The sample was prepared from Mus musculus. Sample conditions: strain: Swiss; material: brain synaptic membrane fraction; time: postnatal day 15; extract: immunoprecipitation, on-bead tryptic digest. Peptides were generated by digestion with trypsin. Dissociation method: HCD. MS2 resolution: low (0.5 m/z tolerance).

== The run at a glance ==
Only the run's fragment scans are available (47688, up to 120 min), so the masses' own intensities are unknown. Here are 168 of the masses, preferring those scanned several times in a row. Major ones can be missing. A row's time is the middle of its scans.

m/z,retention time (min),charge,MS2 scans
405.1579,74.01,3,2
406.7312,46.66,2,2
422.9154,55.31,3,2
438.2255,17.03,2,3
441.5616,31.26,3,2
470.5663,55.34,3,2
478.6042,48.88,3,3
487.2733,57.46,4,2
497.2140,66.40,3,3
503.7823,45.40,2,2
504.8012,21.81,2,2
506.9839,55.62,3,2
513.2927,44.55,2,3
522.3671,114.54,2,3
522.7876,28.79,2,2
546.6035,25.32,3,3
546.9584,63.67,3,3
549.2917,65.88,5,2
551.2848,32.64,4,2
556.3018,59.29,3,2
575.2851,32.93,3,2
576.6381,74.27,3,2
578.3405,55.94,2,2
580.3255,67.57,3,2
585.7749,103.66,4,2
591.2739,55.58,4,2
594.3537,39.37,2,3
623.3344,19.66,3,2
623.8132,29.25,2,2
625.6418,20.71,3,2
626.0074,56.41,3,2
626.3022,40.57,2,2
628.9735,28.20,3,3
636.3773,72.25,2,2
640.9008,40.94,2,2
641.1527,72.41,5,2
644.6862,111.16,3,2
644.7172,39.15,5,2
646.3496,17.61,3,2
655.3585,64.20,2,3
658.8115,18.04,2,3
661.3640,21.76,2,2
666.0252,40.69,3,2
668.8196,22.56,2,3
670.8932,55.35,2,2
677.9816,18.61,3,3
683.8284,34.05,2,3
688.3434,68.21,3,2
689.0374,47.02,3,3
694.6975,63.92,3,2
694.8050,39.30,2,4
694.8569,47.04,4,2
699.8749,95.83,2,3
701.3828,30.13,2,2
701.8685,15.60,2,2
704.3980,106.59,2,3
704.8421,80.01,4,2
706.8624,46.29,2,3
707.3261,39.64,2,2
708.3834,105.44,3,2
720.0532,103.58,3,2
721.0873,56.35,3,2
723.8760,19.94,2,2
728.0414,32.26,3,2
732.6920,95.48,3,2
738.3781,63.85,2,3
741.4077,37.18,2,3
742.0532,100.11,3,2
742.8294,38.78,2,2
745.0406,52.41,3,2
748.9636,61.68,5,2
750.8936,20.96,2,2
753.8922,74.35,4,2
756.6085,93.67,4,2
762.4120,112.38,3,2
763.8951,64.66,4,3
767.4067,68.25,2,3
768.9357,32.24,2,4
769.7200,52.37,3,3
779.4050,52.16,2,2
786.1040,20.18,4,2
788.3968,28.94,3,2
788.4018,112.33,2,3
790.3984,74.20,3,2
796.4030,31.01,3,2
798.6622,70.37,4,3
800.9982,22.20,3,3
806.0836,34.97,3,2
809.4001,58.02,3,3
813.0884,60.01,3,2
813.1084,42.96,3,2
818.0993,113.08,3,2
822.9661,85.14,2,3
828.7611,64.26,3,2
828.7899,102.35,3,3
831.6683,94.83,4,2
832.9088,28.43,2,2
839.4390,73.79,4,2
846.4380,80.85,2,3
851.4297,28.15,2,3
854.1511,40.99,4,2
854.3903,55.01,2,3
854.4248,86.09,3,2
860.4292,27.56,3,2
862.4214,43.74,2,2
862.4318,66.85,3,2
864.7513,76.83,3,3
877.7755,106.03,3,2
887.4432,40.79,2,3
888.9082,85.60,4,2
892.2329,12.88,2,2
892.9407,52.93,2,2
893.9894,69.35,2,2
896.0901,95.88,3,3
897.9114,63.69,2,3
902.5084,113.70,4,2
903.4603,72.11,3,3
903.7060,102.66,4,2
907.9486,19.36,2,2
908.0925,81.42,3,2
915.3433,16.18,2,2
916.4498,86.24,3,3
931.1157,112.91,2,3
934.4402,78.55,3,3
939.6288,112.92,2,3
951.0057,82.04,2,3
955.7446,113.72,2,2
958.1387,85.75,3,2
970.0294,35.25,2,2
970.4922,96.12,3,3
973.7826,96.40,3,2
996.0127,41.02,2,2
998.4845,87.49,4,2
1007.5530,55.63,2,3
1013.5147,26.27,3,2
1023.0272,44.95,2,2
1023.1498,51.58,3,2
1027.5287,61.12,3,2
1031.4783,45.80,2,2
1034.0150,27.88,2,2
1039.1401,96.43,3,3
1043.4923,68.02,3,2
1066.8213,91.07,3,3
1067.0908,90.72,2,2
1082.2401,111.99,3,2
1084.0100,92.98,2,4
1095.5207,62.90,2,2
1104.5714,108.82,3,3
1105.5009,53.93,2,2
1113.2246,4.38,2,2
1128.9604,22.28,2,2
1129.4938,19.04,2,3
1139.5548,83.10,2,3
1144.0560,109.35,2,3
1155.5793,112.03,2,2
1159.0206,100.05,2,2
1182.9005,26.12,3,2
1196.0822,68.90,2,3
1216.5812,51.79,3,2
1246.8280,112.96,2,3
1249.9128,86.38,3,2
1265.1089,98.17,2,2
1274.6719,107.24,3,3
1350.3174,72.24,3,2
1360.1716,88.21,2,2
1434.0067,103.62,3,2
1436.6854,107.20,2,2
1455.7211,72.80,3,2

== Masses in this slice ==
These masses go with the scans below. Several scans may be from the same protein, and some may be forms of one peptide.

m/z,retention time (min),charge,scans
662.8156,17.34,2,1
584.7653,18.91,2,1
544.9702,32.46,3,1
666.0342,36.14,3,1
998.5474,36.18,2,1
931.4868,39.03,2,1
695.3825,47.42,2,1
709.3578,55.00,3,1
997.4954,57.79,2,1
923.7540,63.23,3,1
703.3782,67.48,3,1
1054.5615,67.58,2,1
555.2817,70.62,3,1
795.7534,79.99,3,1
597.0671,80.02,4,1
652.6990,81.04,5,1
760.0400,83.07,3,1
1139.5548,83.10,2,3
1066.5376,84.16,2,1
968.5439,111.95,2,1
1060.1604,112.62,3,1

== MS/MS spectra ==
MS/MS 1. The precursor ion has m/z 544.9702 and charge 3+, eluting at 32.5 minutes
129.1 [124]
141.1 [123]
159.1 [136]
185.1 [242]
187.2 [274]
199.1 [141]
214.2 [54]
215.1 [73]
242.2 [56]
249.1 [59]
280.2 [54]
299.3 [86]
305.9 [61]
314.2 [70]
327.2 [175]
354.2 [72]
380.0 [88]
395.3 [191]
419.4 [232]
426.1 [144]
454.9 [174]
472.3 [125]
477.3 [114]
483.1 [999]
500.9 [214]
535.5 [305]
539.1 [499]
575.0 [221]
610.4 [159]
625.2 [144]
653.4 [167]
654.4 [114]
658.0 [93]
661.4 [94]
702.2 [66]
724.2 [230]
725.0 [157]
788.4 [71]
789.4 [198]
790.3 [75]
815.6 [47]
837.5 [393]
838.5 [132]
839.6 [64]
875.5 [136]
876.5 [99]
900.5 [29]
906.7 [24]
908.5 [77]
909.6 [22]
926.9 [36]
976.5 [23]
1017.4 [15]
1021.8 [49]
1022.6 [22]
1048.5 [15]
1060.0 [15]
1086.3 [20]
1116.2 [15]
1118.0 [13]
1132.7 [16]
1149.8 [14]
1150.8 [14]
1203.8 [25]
Fragment ions: y6 at 653.4, y6++ at 327.2, y8 +PS at 837.5, y8++ at 419.4, y8+++ at 280.2, y9 +A at 908.5, y9++ at 454.9, y10 +L at 1021.8, y11 +Q at 1149.8, y12++ +V at 625.2, y14++ +PT at 724.2, y14+++ at 483.1, b2 +AD at 187.2, y1-H2O at 129.1, y3-NH3 at 314.2, b9-H2O at 875.5, a2 at 159.1, parent-H2O+++ at 539.1, y8 isotope at 838.5, y9 isotope at 909.6
Matches:
1. ADPTVQLAPSPPKSPK, fairly confident
Protein: Protein piccolo (Pclo, Q9QYX7)

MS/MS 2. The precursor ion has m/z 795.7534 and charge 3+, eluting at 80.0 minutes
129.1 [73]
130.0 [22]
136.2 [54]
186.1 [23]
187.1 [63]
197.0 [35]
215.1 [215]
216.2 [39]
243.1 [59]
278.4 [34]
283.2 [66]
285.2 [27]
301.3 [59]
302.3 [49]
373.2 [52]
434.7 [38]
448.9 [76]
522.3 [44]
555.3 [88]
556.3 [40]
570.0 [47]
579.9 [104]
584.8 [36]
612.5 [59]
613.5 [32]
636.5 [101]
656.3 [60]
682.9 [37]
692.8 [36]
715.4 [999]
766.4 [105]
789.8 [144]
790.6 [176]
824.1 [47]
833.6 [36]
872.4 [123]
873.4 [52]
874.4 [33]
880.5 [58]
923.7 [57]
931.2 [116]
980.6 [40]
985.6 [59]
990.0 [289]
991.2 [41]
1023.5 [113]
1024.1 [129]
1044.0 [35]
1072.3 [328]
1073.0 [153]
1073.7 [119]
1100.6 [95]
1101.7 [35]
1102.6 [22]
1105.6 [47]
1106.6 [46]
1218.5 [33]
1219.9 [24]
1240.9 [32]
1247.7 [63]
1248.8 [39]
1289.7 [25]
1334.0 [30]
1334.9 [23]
Fragment ions: y5 at 555.3, y6 +T at 656.3, y8 +SE at 872.4, y9 +I at 985.6, y10 +D at 1100.6, y11 +F at 1247.7, y13++ +FH at 766.4, y14++ +D at 824.1, y15++ +L at 880.5, y16++ +T at 931.2, y18++ +GK at 1023.5, y19++ +P at 1072.3, y19+++ at 715.4, b2 +EL at 243.1, b10++ at 570.0, a2 or y2-NH3 at 215.1, parent-H2O+++ at 789.8, y5 isotope at 556.3, y8 isotope at 873.4, y10 isotope at 1101.7, y11 isotope at 1248.8
Matches:
1. ELPGKTLDFHFDISETPIIGR, confident
Protein: Protein furry homolog (Fry, E9Q8I9)

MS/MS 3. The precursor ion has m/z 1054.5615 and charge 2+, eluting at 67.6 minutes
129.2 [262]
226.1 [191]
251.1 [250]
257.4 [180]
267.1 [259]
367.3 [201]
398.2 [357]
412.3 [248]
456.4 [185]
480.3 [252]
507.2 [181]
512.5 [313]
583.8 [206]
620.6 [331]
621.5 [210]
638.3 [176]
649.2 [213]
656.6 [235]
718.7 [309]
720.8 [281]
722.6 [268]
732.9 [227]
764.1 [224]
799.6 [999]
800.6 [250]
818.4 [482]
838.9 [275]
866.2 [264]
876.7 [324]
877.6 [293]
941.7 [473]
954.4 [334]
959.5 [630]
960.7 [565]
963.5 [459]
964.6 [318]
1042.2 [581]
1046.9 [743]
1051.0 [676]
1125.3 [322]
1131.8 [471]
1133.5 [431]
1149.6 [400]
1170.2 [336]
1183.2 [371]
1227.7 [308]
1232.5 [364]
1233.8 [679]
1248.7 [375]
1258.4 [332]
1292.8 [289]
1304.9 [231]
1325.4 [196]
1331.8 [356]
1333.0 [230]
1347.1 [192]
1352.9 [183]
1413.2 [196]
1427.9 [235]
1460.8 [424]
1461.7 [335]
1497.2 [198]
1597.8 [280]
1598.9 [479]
Fragment ions: y4 at 507.2, y5 +L at 620.6, y8 +PEL at 959.5, y11 +SSV at 1232.5, y12 +V at 1331.8, y13 +E at 1460.8, y14 +H at 1597.8, y14++ at 799.6, y17++ +GQV at 941.7, b4 at 412.3, b8 at 876.7, b9 +S at 963.5, b11 +SV at 1149.6, b9 isotope at 964.6, y12 isotope at 1333.0, y13 isotope at 1461.7
Matches:
1. LIGQVHEVSSVPELLNMSR, confident
Protein: Protein furry homolog (Fry, E9Q8I9)

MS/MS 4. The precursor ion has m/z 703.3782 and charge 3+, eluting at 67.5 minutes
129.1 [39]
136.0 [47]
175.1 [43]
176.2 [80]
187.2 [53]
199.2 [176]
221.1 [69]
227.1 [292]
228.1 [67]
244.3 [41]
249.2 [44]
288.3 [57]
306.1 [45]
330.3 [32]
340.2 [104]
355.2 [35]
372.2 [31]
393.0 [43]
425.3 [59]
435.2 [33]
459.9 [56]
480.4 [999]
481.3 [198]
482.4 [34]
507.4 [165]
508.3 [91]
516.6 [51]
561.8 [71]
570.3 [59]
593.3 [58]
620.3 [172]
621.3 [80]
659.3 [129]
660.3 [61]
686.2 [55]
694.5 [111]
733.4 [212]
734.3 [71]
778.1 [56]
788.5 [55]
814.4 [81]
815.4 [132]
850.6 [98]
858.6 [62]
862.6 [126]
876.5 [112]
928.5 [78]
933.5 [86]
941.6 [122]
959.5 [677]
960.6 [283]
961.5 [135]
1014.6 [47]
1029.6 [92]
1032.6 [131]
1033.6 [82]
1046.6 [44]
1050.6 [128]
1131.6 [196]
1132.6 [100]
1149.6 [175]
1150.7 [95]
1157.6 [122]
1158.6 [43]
Same neutral mass as scan 3, in a different charge state and at about the same time. Shared peaks include scan 3's b8, b11, y4, y5, y8 and y17++.
Fragment ions: y1 +R at 175.1, y4 +NMS at 507.4, y5 +L at 620.3, y6 +L at 733.4, y7 +E at 862.6, y8 +P at 959.5, y8++ at 480.4, y17++ at 941.6, b2 +LI at 227.1, b8 at 876.5, b10 +SS at 1050.6, b11 +V at 1149.6, b10-H2O at 1032.6, b11-H2O at 1131.6, a2 at 199.2, y5 isotope at 621.3, y6 isotope at 734.3, y8 isotope at 960.6, b10-H2O isotope at 1033.6, b11-H2O isotope at 1132.6, b11 isotope at 1150.7
Matches:
1. LIGQVHEVSSVPELLNMSR, confident
Protein: Protein furry homolog (Fry, E9Q8I9)

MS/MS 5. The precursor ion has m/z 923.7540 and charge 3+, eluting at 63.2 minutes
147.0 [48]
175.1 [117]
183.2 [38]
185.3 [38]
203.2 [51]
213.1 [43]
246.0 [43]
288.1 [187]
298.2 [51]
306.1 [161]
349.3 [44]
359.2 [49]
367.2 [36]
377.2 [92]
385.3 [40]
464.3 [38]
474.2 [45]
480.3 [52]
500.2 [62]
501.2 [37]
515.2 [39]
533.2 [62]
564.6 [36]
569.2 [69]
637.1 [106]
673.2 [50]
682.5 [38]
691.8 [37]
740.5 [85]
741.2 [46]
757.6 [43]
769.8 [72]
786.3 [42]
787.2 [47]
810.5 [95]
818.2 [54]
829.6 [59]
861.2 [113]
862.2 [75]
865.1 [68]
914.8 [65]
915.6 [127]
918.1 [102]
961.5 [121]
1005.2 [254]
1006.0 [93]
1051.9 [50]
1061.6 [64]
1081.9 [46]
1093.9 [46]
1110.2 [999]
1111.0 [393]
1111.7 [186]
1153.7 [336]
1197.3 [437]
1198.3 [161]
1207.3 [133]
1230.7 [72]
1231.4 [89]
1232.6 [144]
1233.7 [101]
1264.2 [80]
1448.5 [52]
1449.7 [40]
Fragment ions: y1 +R at 175.1, y4 +HTS at 500.2, y14++ at 818.2, y15++ +S at 861.2, y17++ +SI at 961.5, y18++ +S at 1005.2, y19++ +I at 1061.6, y20++ +P at 1110.2, y20+++ at 740.5, y21++ +S at 1153.7, y22++ +S at 1197.3, y23++ +A at 1232.6, b3 +SSM at 306.1, b4 +A at 377.2, b5 +S at 464.3, b3-H2O at 288.1, b4-H2O at 359.2, b6-H2O at 533.2, a2 at 147.0
Matches:
1. SSMASSPISSISADSFYADIDHHTSR, confident
Protein: Protein piccolo (Pclo, Q9QYX7)

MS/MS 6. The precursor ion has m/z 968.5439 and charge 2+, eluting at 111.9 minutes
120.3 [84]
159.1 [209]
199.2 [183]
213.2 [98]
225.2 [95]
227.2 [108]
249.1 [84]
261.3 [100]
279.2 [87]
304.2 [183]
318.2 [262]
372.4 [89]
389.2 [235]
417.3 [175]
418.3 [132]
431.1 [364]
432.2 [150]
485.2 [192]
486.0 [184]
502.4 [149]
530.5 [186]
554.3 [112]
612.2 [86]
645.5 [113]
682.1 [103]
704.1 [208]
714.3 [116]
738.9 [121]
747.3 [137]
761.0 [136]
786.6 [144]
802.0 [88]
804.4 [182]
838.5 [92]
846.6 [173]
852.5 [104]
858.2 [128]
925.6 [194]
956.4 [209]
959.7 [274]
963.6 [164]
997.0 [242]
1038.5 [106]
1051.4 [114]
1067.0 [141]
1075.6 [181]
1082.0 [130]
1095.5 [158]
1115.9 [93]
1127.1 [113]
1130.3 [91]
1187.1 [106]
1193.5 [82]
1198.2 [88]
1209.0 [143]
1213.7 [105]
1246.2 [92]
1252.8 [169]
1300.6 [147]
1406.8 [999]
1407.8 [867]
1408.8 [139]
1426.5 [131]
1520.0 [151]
Fragment ions: y8 at 925.6, y9 +I at 1038.5, y11++ +AI at 612.2, y13 +PS at 1406.8, y13++ at 704.1, y14 +L at 1520.0, b3 +VGF at 304.2, b4 +L at 417.3, b5 +L at 530.5, y3-NH3 at 318.2, a5 at 502.4, parent-H2O++ at 959.7, immonium F at 120.3, y13 isotope at 1407.8
Matches:
1. VGFLLPSAIINEISFSTK, fairly confident
Protein: Keratin-like protein KRT222 (Krt222, Q8CCX5) (or a close relative)

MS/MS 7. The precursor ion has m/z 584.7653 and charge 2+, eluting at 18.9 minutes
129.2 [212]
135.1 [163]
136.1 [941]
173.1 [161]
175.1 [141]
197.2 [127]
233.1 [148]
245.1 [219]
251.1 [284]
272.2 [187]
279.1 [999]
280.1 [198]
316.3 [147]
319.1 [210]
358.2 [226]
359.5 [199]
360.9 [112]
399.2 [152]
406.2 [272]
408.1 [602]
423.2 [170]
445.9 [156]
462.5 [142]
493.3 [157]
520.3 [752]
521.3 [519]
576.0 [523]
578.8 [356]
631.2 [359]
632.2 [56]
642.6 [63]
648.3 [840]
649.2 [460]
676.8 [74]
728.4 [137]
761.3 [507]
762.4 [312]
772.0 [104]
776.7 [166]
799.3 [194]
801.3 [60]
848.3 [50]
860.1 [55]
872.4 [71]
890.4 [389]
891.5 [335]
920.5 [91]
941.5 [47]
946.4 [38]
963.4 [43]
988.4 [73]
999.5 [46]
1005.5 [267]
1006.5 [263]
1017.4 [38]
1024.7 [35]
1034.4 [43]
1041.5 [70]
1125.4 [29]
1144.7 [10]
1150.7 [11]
Fragment ions: y1 +R at 175.1, y3 +SG at 319.1, y4 +S at 406.2, y5 +N at 520.3, y6 +Q at 648.3, y7 +L at 761.3, y8 +E at 890.4, y8++ at 445.9, y9 +D at 1005.5, b2 +YD at 279.1, b3 +E at 408.1, y8-H2O at 872.4, y9-NH3 at 988.4, a2 at 251.1, a4 at 493.3, parent-H2O++ at 576.0, y7 isotope at 762.4
Matches:
1. YDELQNSSGR, confident
Protein: Protein furry homolog (Fry, E9Q8I9)

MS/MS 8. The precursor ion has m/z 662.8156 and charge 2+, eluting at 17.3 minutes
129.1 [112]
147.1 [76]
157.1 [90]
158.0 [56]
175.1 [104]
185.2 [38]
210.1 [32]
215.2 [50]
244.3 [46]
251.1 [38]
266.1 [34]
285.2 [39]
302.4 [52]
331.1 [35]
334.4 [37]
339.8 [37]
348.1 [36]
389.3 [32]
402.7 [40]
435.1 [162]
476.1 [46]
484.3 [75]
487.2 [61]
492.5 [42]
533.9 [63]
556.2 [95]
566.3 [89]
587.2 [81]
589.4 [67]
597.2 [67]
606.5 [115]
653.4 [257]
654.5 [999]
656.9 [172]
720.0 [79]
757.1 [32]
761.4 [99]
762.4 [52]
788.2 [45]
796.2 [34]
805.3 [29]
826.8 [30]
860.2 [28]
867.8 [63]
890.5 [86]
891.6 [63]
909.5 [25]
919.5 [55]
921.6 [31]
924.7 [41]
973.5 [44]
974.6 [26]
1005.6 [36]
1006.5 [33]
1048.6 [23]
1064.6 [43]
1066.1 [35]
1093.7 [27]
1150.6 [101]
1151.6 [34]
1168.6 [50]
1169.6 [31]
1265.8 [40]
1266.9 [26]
Compared with scan 7, the neutral mass is about 156.10 Da heavier. The peaks in common include scan 7's y1, y7, y8 and y9. Shifted by that mass: that scan's b2 to 435.1 (b3 here).
Fragment ions: y1 +R at 175.1, y7 at 761.4, y8 +E at 890.5, y9 +D at 1005.6, y10 +Y at 1168.6, b3 +RYD at 435.1, b6 +ELQ at 805.3, b7 +N at 919.5, b8 +S at 1006.5, b9 +S at 1093.7, b10 +G at 1150.6, y1-H2O at 157.1, y2-NH3 at 215.2, y4-NH3 at 389.3, a1 at 129.1, y7 isotope at 762.4, y10 isotope at 1169.6
Matches:
1. RYDELQNSSGR, confident
Protein: Protein furry homolog (Fry, E9Q8I9)

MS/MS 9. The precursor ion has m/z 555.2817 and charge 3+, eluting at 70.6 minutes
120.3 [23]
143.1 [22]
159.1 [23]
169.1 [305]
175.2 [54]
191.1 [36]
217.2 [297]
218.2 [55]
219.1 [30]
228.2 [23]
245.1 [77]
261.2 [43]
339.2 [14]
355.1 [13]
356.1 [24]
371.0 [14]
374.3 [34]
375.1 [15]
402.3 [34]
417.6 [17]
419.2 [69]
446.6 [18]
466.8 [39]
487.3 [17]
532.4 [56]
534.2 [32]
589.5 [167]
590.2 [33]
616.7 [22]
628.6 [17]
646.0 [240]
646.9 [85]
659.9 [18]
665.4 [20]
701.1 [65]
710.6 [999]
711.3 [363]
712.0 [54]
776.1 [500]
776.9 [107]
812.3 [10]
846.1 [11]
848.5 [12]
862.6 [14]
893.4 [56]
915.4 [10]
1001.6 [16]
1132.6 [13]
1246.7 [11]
Fragment ions: y1 +R at 175.2, y3 +MI at 419.2, y4 +D at 534.2, y7++ +EIR at 466.8, y8++ +M at 532.4, y9++ +N at 589.5, y10++ +L at 646.0, y11++ +E at 710.6, y12++ +M at 776.1, b2 +LM at 245.1, b3 +E at 374.3, b4 +L at 487.3, b3-H2O at 356.1, a2 at 217.2
Matches:
1. LMELNMEIRDMIR, confident
Protein: Protein furry homolog (Fry, E9Q8I9)

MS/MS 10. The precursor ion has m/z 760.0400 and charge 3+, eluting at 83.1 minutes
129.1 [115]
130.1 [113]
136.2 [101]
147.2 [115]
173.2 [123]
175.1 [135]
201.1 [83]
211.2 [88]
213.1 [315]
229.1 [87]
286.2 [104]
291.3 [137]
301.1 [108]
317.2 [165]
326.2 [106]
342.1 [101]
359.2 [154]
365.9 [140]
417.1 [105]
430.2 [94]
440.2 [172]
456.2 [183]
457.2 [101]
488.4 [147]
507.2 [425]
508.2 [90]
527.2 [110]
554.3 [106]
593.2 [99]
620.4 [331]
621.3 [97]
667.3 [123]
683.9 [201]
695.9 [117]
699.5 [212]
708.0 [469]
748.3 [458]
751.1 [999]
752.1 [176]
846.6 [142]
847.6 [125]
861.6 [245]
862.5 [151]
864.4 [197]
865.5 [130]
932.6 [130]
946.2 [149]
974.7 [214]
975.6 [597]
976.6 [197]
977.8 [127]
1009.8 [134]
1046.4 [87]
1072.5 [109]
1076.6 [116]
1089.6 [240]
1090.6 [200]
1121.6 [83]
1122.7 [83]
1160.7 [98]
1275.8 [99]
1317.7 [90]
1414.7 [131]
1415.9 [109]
Fragment ions: y1 +K at 147.2, y3 +GS at 291.3, y5 +SE at 507.2, y6 +I at 620.4, y7 +Q at 748.3, y8 +L at 861.6, y9 +N at 975.6, y9++ at 488.4, y10 +N at 1089.6, y12 +DI at 1317.7, y13 +P at 1414.7, y13++ at 708.0, b3 +MAN at 317.2, b5 +FE at 593.2, b7 +AS at 751.1, b8 +L at 864.4, b10 +PD at 1076.6, y1-H2O at 129.1, a2 at 175.1, y5 isotope at 508.2, y6 isotope at 621.3, b7 isotope at 752.1, y8 isotope at 862.5, b8 isotope at 865.5, y9 isotope at 976.6, y10 isotope at 1090.6, y13 isotope at 1415.9
Matches:
1. MANFEASLPDINNLQISEGSK, confident
Protein: Protein furry homolog (Fry, E9Q8I9)

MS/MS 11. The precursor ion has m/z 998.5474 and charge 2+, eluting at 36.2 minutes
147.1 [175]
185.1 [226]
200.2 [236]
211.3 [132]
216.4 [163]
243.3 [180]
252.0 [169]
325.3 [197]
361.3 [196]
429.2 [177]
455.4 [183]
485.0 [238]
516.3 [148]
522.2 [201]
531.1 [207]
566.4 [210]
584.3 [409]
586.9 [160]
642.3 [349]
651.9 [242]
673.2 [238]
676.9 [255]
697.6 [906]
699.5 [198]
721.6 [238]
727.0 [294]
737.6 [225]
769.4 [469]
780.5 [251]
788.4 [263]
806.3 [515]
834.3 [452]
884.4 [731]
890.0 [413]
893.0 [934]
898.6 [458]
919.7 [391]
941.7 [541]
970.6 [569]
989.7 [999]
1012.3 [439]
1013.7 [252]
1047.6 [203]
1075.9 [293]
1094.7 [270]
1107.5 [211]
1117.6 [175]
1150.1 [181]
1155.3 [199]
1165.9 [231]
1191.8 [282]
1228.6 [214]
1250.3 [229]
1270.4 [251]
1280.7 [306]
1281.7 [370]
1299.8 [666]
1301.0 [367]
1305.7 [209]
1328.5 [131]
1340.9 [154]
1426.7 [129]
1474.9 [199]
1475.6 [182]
Fragment ions: y1 +K at 147.1, y13 at 1299.8, b5 at 455.4, b6 +E at 584.3, b7 +I at 697.6, b11 at 1075.9, y2-H2O at 200.2, b6-H2O at 566.4, b10-H2O at 970.6, a2 at 185.1, a16 at 1474.9, parent-H2O++ at 989.7
Matches:
1. IVGGKEIPGHSGEIGAYIAK, fairly confident
Protein: Protein piccolo (Pclo, Q9QYX7)

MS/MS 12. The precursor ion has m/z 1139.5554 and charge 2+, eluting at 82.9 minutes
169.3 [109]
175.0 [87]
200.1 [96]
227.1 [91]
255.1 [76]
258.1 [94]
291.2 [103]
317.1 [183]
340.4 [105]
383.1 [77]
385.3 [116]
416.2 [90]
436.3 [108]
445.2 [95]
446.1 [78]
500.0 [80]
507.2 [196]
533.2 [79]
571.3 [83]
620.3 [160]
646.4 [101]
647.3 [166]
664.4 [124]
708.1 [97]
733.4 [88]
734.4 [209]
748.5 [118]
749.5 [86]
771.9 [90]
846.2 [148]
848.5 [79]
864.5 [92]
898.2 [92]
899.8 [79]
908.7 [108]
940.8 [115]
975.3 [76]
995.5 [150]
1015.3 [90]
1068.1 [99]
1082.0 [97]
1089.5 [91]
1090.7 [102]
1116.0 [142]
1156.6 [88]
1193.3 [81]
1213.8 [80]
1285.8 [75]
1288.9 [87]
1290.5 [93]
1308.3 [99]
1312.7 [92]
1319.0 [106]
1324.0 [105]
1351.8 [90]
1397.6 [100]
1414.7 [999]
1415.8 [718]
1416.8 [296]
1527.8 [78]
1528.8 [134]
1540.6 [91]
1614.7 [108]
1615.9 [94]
The same neutral mass as scan 10, in a different charge state and at about the same time. The peaks in common include that scan's b8, y3, y5, y6, y7, y10, y13 and y13++.
Fragment ions: y3 +GSK at 291.2, y5 +SE at 507.2, y6 +I at 620.3, y7 +Q at 748.5, y10 +NNL at 1089.5, y13 +PDI at 1414.7, y13++ at 708.1, y14 +L at 1527.8, y15 +S at 1614.7, b3 +MAN at 317.1, b6 +FEA at 664.4, b8 +SL at 864.5, b6-H2O at 646.4, b6-NH3 at 647.3, b7-H2O at 733.4, b7-NH3 at 734.4, b12-H2O at 1285.8, a2 at 175.0, y13 isotope at 1415.8, y15 isotope at 1615.9
Matches:
1. MANFEASLPDINNLQISEGSK, confident
Protein: Protein furry homolog (Fry, E9Q8I9)

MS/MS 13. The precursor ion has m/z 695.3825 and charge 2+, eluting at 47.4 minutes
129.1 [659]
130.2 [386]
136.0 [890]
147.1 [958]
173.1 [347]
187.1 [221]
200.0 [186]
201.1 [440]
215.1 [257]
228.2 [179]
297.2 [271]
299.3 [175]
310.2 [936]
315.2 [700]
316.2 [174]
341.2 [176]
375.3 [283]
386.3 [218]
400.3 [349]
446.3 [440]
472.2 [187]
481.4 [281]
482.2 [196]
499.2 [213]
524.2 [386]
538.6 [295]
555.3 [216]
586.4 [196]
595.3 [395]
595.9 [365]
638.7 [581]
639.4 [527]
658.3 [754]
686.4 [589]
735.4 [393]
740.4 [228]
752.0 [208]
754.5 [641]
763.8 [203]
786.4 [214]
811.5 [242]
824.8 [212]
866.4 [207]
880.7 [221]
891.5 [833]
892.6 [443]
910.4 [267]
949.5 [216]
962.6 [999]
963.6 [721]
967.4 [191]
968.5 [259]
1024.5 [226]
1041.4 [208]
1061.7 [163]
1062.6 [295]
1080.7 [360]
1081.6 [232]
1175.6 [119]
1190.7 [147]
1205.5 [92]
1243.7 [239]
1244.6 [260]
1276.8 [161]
Fragment ions: y1 +K at 147.1, y2 +Y at 310.2, y4 +TL at 524.2, y6 +VM at 754.5, y7 +H at 891.5, y7++ at 446.3, y8 +A at 962.6, y10++ +NL at 595.3, y11 +S at 1276.8, y11++ at 638.7, b2 +LS at 201.1, b3 +N at 315.2, b5 +LA at 499.2, b7 +HV at 735.4, b8 +M at 866.4, b9 +T at 967.4, b10 +L at 1080.7, b11 +Y at 1243.7, y1-H2O at 129.1, b3-H2O at 297.2, b9-H2O at 949.5, b10-H2O at 1062.6, a2 at 173.1, a4 at 400.3, parent-H2O++ at 686.4, immonium Y at 136.0, y7 isotope at 892.6, y8 isotope at 963.6, b10 isotope at 1081.6
Matches:
1. LSNLAHVMTLYK, confident
Protein: Protein furry homolog (Fry, E9Q8I9)

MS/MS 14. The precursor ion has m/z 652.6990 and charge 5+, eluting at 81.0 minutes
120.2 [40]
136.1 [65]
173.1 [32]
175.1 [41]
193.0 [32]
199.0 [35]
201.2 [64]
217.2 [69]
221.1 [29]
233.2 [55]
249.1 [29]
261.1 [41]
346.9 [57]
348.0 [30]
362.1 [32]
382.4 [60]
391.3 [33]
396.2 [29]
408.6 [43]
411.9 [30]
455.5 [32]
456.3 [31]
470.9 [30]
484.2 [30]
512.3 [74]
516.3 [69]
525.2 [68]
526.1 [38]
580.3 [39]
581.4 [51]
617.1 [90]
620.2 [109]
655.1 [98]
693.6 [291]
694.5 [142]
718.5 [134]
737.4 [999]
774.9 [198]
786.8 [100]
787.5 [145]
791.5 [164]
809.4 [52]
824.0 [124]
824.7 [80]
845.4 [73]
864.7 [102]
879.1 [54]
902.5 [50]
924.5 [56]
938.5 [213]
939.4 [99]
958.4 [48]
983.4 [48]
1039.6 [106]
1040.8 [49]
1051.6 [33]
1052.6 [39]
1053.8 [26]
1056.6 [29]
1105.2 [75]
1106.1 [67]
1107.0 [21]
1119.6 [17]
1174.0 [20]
Fragment ions: y1 +R at 175.1, y4 +HLR at 581.4, y12++ at 718.5, y13++ +H at 786.8, y15++ +FQ at 924.5, y16+++ +D at 655.1, y17++ +D at 1039.6, y17+++ at 693.6, y18++ +M at 1105.2, y18+++ at 737.4, y19+++ +I at 774.9, y20+++ +F at 824.0, b2 +GY at 221.1, b7 at 791.5, b7++ at 396.2, b8 +F at 938.5, b9 +I at 1051.6, a2 at 193.0, y15+++ or y10++ at 617.1, immonium F at 120.2, immonium Y at 136.1, b8 isotope at 939.4
Matches:
1. GYDRDIAFIMDDFQHAMSDSEAYHLRR, confident
Protein: Protein piccolo (Pclo, Q9QYX7)

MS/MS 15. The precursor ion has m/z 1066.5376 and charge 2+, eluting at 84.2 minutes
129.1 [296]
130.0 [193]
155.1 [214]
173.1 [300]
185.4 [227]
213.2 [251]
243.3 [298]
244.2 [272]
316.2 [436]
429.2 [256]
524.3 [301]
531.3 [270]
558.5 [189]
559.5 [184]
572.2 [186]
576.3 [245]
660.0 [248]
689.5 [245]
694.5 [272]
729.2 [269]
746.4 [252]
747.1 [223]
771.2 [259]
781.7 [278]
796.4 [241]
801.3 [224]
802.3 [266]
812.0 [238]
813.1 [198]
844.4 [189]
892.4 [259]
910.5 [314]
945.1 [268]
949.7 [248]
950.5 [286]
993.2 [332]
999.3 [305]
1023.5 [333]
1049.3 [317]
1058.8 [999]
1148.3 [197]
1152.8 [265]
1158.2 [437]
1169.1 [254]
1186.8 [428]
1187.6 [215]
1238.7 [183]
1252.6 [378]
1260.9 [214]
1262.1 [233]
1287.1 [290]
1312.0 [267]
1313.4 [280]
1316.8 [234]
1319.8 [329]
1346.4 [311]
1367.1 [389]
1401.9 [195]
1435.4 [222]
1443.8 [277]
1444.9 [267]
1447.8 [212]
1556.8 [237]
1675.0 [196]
Fragment ions: y4 at 531.3, y5 +Y at 694.5, y7 +DT at 910.5, y8 +L at 1023.5, y9 +Y at 1186.8, y11 +QE at 1443.8, y12 +L at 1556.8, y15++ +VLE at 949.7, y16++ +S at 993.2, b5 at 576.3, b6 +L at 689.5, y1-H2O at 129.1, b3-H2O at 316.2, b4-H2O at 429.2, b5-H2O at 558.5, b11-H2O at 1319.8, y11 isotope at 1444.9
Matches:
1. FSVLELQEYLDTYNNRK, confident
Protein: Protein furry homolog (Fry, E9Q8I9)

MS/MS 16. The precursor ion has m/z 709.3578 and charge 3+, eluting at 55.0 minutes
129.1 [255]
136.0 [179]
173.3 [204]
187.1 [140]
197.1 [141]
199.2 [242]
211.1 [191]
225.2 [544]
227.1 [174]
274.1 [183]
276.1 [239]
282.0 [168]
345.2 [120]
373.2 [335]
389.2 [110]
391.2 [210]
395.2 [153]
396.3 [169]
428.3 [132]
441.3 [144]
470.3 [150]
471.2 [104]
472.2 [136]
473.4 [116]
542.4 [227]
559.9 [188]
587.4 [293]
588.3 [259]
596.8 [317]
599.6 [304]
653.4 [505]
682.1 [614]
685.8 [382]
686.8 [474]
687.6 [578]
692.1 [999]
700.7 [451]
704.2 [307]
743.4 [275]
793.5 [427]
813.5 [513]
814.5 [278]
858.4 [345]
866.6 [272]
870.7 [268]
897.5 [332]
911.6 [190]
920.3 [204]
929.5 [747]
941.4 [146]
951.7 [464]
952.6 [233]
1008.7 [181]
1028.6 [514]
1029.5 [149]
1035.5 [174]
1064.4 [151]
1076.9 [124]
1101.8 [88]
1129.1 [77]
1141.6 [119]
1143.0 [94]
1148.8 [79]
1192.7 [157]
Fragment ions: y2 +EK at 276.1, y3 +I at 389.2, y5 +PT at 587.4, y12++ at 686.8, y15++ +FPD at 866.6, y17++ +GI at 951.7, b2 +SH at 225.2, b3 +G at 282.0, b4 +I at 395.2, b5 +F at 542.4, y1-H2O at 129.1, a2 at 197.1
Matches:
1. SHGIFPDPSKDMQVPTIEK, confident
Protein: Protein piccolo (Pclo, Q9QYX7)

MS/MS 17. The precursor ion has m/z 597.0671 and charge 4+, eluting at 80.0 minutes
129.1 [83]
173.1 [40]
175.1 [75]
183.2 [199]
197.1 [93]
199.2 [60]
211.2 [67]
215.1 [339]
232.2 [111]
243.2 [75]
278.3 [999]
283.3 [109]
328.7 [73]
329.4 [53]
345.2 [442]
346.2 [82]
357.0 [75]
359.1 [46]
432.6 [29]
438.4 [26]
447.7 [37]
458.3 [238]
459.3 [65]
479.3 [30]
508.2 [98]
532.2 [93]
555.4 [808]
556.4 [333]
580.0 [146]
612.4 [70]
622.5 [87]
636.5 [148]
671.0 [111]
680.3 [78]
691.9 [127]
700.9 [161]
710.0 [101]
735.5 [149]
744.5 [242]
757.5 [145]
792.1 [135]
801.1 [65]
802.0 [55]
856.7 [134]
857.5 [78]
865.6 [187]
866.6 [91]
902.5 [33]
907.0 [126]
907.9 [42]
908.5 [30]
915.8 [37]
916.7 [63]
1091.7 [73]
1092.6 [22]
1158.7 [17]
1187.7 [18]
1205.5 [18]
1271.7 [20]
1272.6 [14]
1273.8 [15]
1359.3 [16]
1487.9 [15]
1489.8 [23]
Fragment ions: y1 +R at 175.1, y2 +G at 232.2, y3 +I at 345.2, y3++ at 173.1, y4 +I at 458.3, y5 +P at 555.4, y5++ at 278.3, y6++ +T at 328.7, b2 +EL at 243.2, b12++ at 700.9, b14++ +IS at 801.1, b15++ +E at 865.6, b5-NH3 at 508.2, b12-H2O++ at 691.9, b14-H2O++ at 792.1, b15-H2O++ at 856.7, b16-H2O++ at 907.0, a2 at 215.1, b13++ or y13-H2O++ at 757.5, y4 isotope at 459.3, y5 isotope at 556.4
Matches:
1. ELPGKTLDFHFDISETPIIGR, confident
Protein: Protein furry homolog (Fry, E9Q8I9)

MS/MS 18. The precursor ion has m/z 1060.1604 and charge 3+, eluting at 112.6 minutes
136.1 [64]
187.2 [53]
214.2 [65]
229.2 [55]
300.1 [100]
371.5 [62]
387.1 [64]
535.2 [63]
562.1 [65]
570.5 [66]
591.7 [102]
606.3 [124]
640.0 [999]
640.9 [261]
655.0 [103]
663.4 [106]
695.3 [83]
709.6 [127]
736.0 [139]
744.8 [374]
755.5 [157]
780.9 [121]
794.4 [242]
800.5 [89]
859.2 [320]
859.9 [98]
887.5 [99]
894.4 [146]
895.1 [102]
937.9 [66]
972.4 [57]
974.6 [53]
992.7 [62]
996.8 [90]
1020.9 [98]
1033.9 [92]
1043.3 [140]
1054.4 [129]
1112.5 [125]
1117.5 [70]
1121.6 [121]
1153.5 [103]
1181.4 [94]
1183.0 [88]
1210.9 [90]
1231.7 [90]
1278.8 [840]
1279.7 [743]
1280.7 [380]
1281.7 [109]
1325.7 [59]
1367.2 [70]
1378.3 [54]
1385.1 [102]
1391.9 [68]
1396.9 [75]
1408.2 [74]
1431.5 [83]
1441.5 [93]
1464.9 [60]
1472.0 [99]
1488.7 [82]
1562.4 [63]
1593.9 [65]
Fragment ions: y6 at 606.3, y12 at 1278.8, y12++ at 640.0, y13 +L at 1391.9, b8 at 887.5, b12 at 1231.7, b14++ +DA at 709.6, b15++ +A at 744.8, b16++ +V at 794.4, b17++ +E at 859.2, b18++ +A at 894.4, b22++ at 1121.6, y2-NH3 at 187.2, b15-H2O++ at 736.0, b22-H2O++ at 1112.5, b27-H2O++ at 1385.1, b15 or b29++ at 1488.7, parent-H2O+++ at 1054.4, y12 isotope at 1279.7
Matches:
1. YDPDSGHDSGAEDAAVEALPPFAFLTIGMGK, fairly confident
Protein: Tripartite motif-containing protein 46 (Trim46, Q7TNM2)

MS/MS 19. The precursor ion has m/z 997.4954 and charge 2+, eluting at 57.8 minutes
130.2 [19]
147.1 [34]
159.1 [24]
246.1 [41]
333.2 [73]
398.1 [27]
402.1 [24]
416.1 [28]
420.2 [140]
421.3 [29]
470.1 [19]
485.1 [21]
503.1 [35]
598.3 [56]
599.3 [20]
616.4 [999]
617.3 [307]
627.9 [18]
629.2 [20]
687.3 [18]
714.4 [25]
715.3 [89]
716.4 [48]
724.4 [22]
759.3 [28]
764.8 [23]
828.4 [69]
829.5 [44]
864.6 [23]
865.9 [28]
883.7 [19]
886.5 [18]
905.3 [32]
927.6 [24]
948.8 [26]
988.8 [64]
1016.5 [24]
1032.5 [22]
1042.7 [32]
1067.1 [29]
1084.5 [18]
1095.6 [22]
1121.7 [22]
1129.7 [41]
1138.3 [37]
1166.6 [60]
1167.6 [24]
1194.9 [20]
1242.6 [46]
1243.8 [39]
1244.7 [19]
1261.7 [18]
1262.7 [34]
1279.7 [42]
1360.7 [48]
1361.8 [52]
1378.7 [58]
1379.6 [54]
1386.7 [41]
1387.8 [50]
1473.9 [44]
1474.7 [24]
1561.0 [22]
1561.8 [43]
Fragment ions: y1 +K at 147.1, y3 +SW at 420.2, y5 +PV at 616.4, y6 +V at 715.3, y7 +L at 828.4, y8 +V at 927.6, y11 +NSN at 1242.6, y13 +GS at 1386.7, y14 +S at 1473.9, y15 +S at 1561.0, b3 +SAS at 246.1, b13 at 1166.6, b14 +L at 1279.7, b15 +V at 1378.7, y1-NH3 at 130.2, b5-H2O at 416.1, b6-H2O at 503.1, b14-H2O at 1261.7, b14-NH3 at 1262.7, b15-H2O at 1360.7, a9 at 724.4, y3 isotope at 421.3, y5 isotope at 617.3, y6 isotope at 716.4, y7 isotope at 829.5, b13 isotope at 1167.6, y11 isotope at 1243.8, b15 isotope at 1379.6, y14 isotope at 1474.7
Matches:
1. SASSTSSGSNSNVLVPVSWK, confident
Protein: Protein furry homolog (Fry, E9Q8I9)

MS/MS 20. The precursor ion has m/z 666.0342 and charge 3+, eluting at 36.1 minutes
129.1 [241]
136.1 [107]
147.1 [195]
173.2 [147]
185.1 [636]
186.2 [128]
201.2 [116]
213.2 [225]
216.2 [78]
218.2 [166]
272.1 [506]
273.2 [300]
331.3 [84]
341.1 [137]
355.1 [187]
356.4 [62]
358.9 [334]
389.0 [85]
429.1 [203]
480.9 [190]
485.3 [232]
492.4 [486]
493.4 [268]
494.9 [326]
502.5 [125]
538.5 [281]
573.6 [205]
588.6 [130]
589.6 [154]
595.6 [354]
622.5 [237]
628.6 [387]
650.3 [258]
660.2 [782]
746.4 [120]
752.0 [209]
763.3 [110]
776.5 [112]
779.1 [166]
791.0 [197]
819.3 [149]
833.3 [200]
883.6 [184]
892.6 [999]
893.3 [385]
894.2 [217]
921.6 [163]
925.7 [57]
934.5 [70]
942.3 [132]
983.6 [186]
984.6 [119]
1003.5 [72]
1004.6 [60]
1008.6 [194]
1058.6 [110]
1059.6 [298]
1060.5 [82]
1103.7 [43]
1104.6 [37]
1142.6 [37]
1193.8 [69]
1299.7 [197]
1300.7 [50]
Fragment ions: y1 +K at 147.1, y2 +A at 218.2, y3 +I at 331.3, y6 +GAY at 622.5, y9 +GEI at 921.6, y10 +S at 1008.6, y11++ +H at 573.6, y13 +PG at 1299.7, y13++ at 650.3, y18++ at 892.6, y18+++ at 595.6, y19++ +V at 942.3, y19+++ at 628.6, b2 +IV at 213.2, b10++ at 494.9, b11++ +S at 538.5, b16++ at 752.0, b19++ +YIA at 925.7, y1-H2O at 129.1, y18-H2O++ at 883.6, b8-H2O at 776.5, a2 at 185.1, b17++ or b9-H2O at 833.3, parent-H2O+++ at 660.2, immonium Y at 136.1, y13 isotope at 1300.7
Matches:
1. IVGGKEIPGHSGEIGAYIAK, confident
Protein: Protein piccolo (Pclo, Q9QYX7)

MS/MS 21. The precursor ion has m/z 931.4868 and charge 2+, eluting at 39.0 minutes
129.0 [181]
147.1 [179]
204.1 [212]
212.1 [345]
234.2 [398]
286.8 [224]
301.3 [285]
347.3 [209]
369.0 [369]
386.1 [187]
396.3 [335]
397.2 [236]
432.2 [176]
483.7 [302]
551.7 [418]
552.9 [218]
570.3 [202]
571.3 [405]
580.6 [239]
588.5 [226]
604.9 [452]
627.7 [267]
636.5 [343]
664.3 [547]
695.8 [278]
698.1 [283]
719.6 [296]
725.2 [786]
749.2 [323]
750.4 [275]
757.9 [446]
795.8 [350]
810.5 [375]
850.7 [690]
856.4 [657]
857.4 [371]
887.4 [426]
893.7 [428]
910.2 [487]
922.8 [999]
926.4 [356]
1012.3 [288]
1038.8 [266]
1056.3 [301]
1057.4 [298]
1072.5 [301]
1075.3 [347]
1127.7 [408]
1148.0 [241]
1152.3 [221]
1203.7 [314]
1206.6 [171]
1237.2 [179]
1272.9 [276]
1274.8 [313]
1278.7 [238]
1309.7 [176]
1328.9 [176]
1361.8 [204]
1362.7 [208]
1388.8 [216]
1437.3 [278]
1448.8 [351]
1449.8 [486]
Fragment ions: y1 +K at 147.1, y2 +S at 234.2, y3 +L at 347.3, y6 +EKD at 719.6, y7 +H at 856.4, y9 +SL at 1056.3, y10 +F at 1203.7, y11 +A at 1274.8, y12 +S at 1361.8, y13 +S at 1448.8, y13++ at 725.2, b4 at 301.3, b7 +LSS at 588.5, b13 at 1272.9, y1-H2O at 129.0, b3-H2O at 212.1, b5-H2O at 396.3, b7-H2O at 570.3, a5 at 386.1, parent-H2O++ at 922.8, y7 isotope at 857.4, y12 isotope at 1362.7
Matches:
1. GTAALSSAFSLHEKDLSK, confident
Protein: Protein piccolo (Pclo, Q9QYX7)

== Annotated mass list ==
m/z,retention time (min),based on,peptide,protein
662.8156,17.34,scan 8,RYDELQNSSGR,Fry
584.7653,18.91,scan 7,YDELQNSSGR,Fry
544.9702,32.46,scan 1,ADPTVQLAPSPPKSPK,Pclo
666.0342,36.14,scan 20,IVGGKEIPGHSGEIGAYIAK,Pclo
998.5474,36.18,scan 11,IVGGKEIPGHSGEIGAYIAK,Pclo
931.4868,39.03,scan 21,GTAALSSAFSLHEKDLSK,Pclo
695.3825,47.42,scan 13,LSNLAHVMTLYK,Fry
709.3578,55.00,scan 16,SHGIFPDPSKDMQVPTIEK,Pclo
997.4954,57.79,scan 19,SASSTSSGSNSNVLVPVSWK,Fry
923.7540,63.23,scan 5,SSMASSPISSISADSFYADIDHHTSR,Pclo
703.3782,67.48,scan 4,LIGQVHEVSSVPELLNMSR,Fry
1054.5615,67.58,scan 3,LIGQVHEVSSVPELLNMSR,Fry
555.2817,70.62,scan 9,LMELNMEIRDMIR,Fry
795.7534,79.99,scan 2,ELPGKTLDFHFDISETPIIGR,Fry
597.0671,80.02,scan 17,ELPGKTLDFHFDISETPIIGR,Fry
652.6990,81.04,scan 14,GYDRDIAFIMDDFQHAMSDSEAYHLRR,Pclo
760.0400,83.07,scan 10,MANFEASLPDINNLQISEGSK,Fry
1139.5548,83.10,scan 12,MANFEASLPDINNLQISEGSK,Fry
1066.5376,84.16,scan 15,FSVLELQEYLDTYNNRK,Fry
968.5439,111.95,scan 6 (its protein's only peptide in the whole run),VGFLLPSAIINEISFSTK,Krt222 (or a close relative) (rests on one peptide)
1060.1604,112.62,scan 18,YDPDSGHDSGAEDAAVEALPPFAFLTIGMGK,Trim46

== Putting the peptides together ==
- Scans 1, 5, 11, 14, 16, 20 and 21: 6 peptides of Protein piccolo (Pclo, Q9QYX7). These scans cover residues 3536-3551, 3947-3972, 3986-4003, 4341-4367, 4445-4464 and 4784-4802 of its 5068 residues.
- Scans 2, 3, 4, 7, 8, 9, 10, 12, 13, 15, 17 and 19: 9 peptides of Protein furry homolog (Fry, E9Q8I9). These scans cover residues 2190-2201, 2330-2361, 2373-2392, 2580-2600, 2781-2797, 2855-2873 and 2986-2998 of its 3020 residues.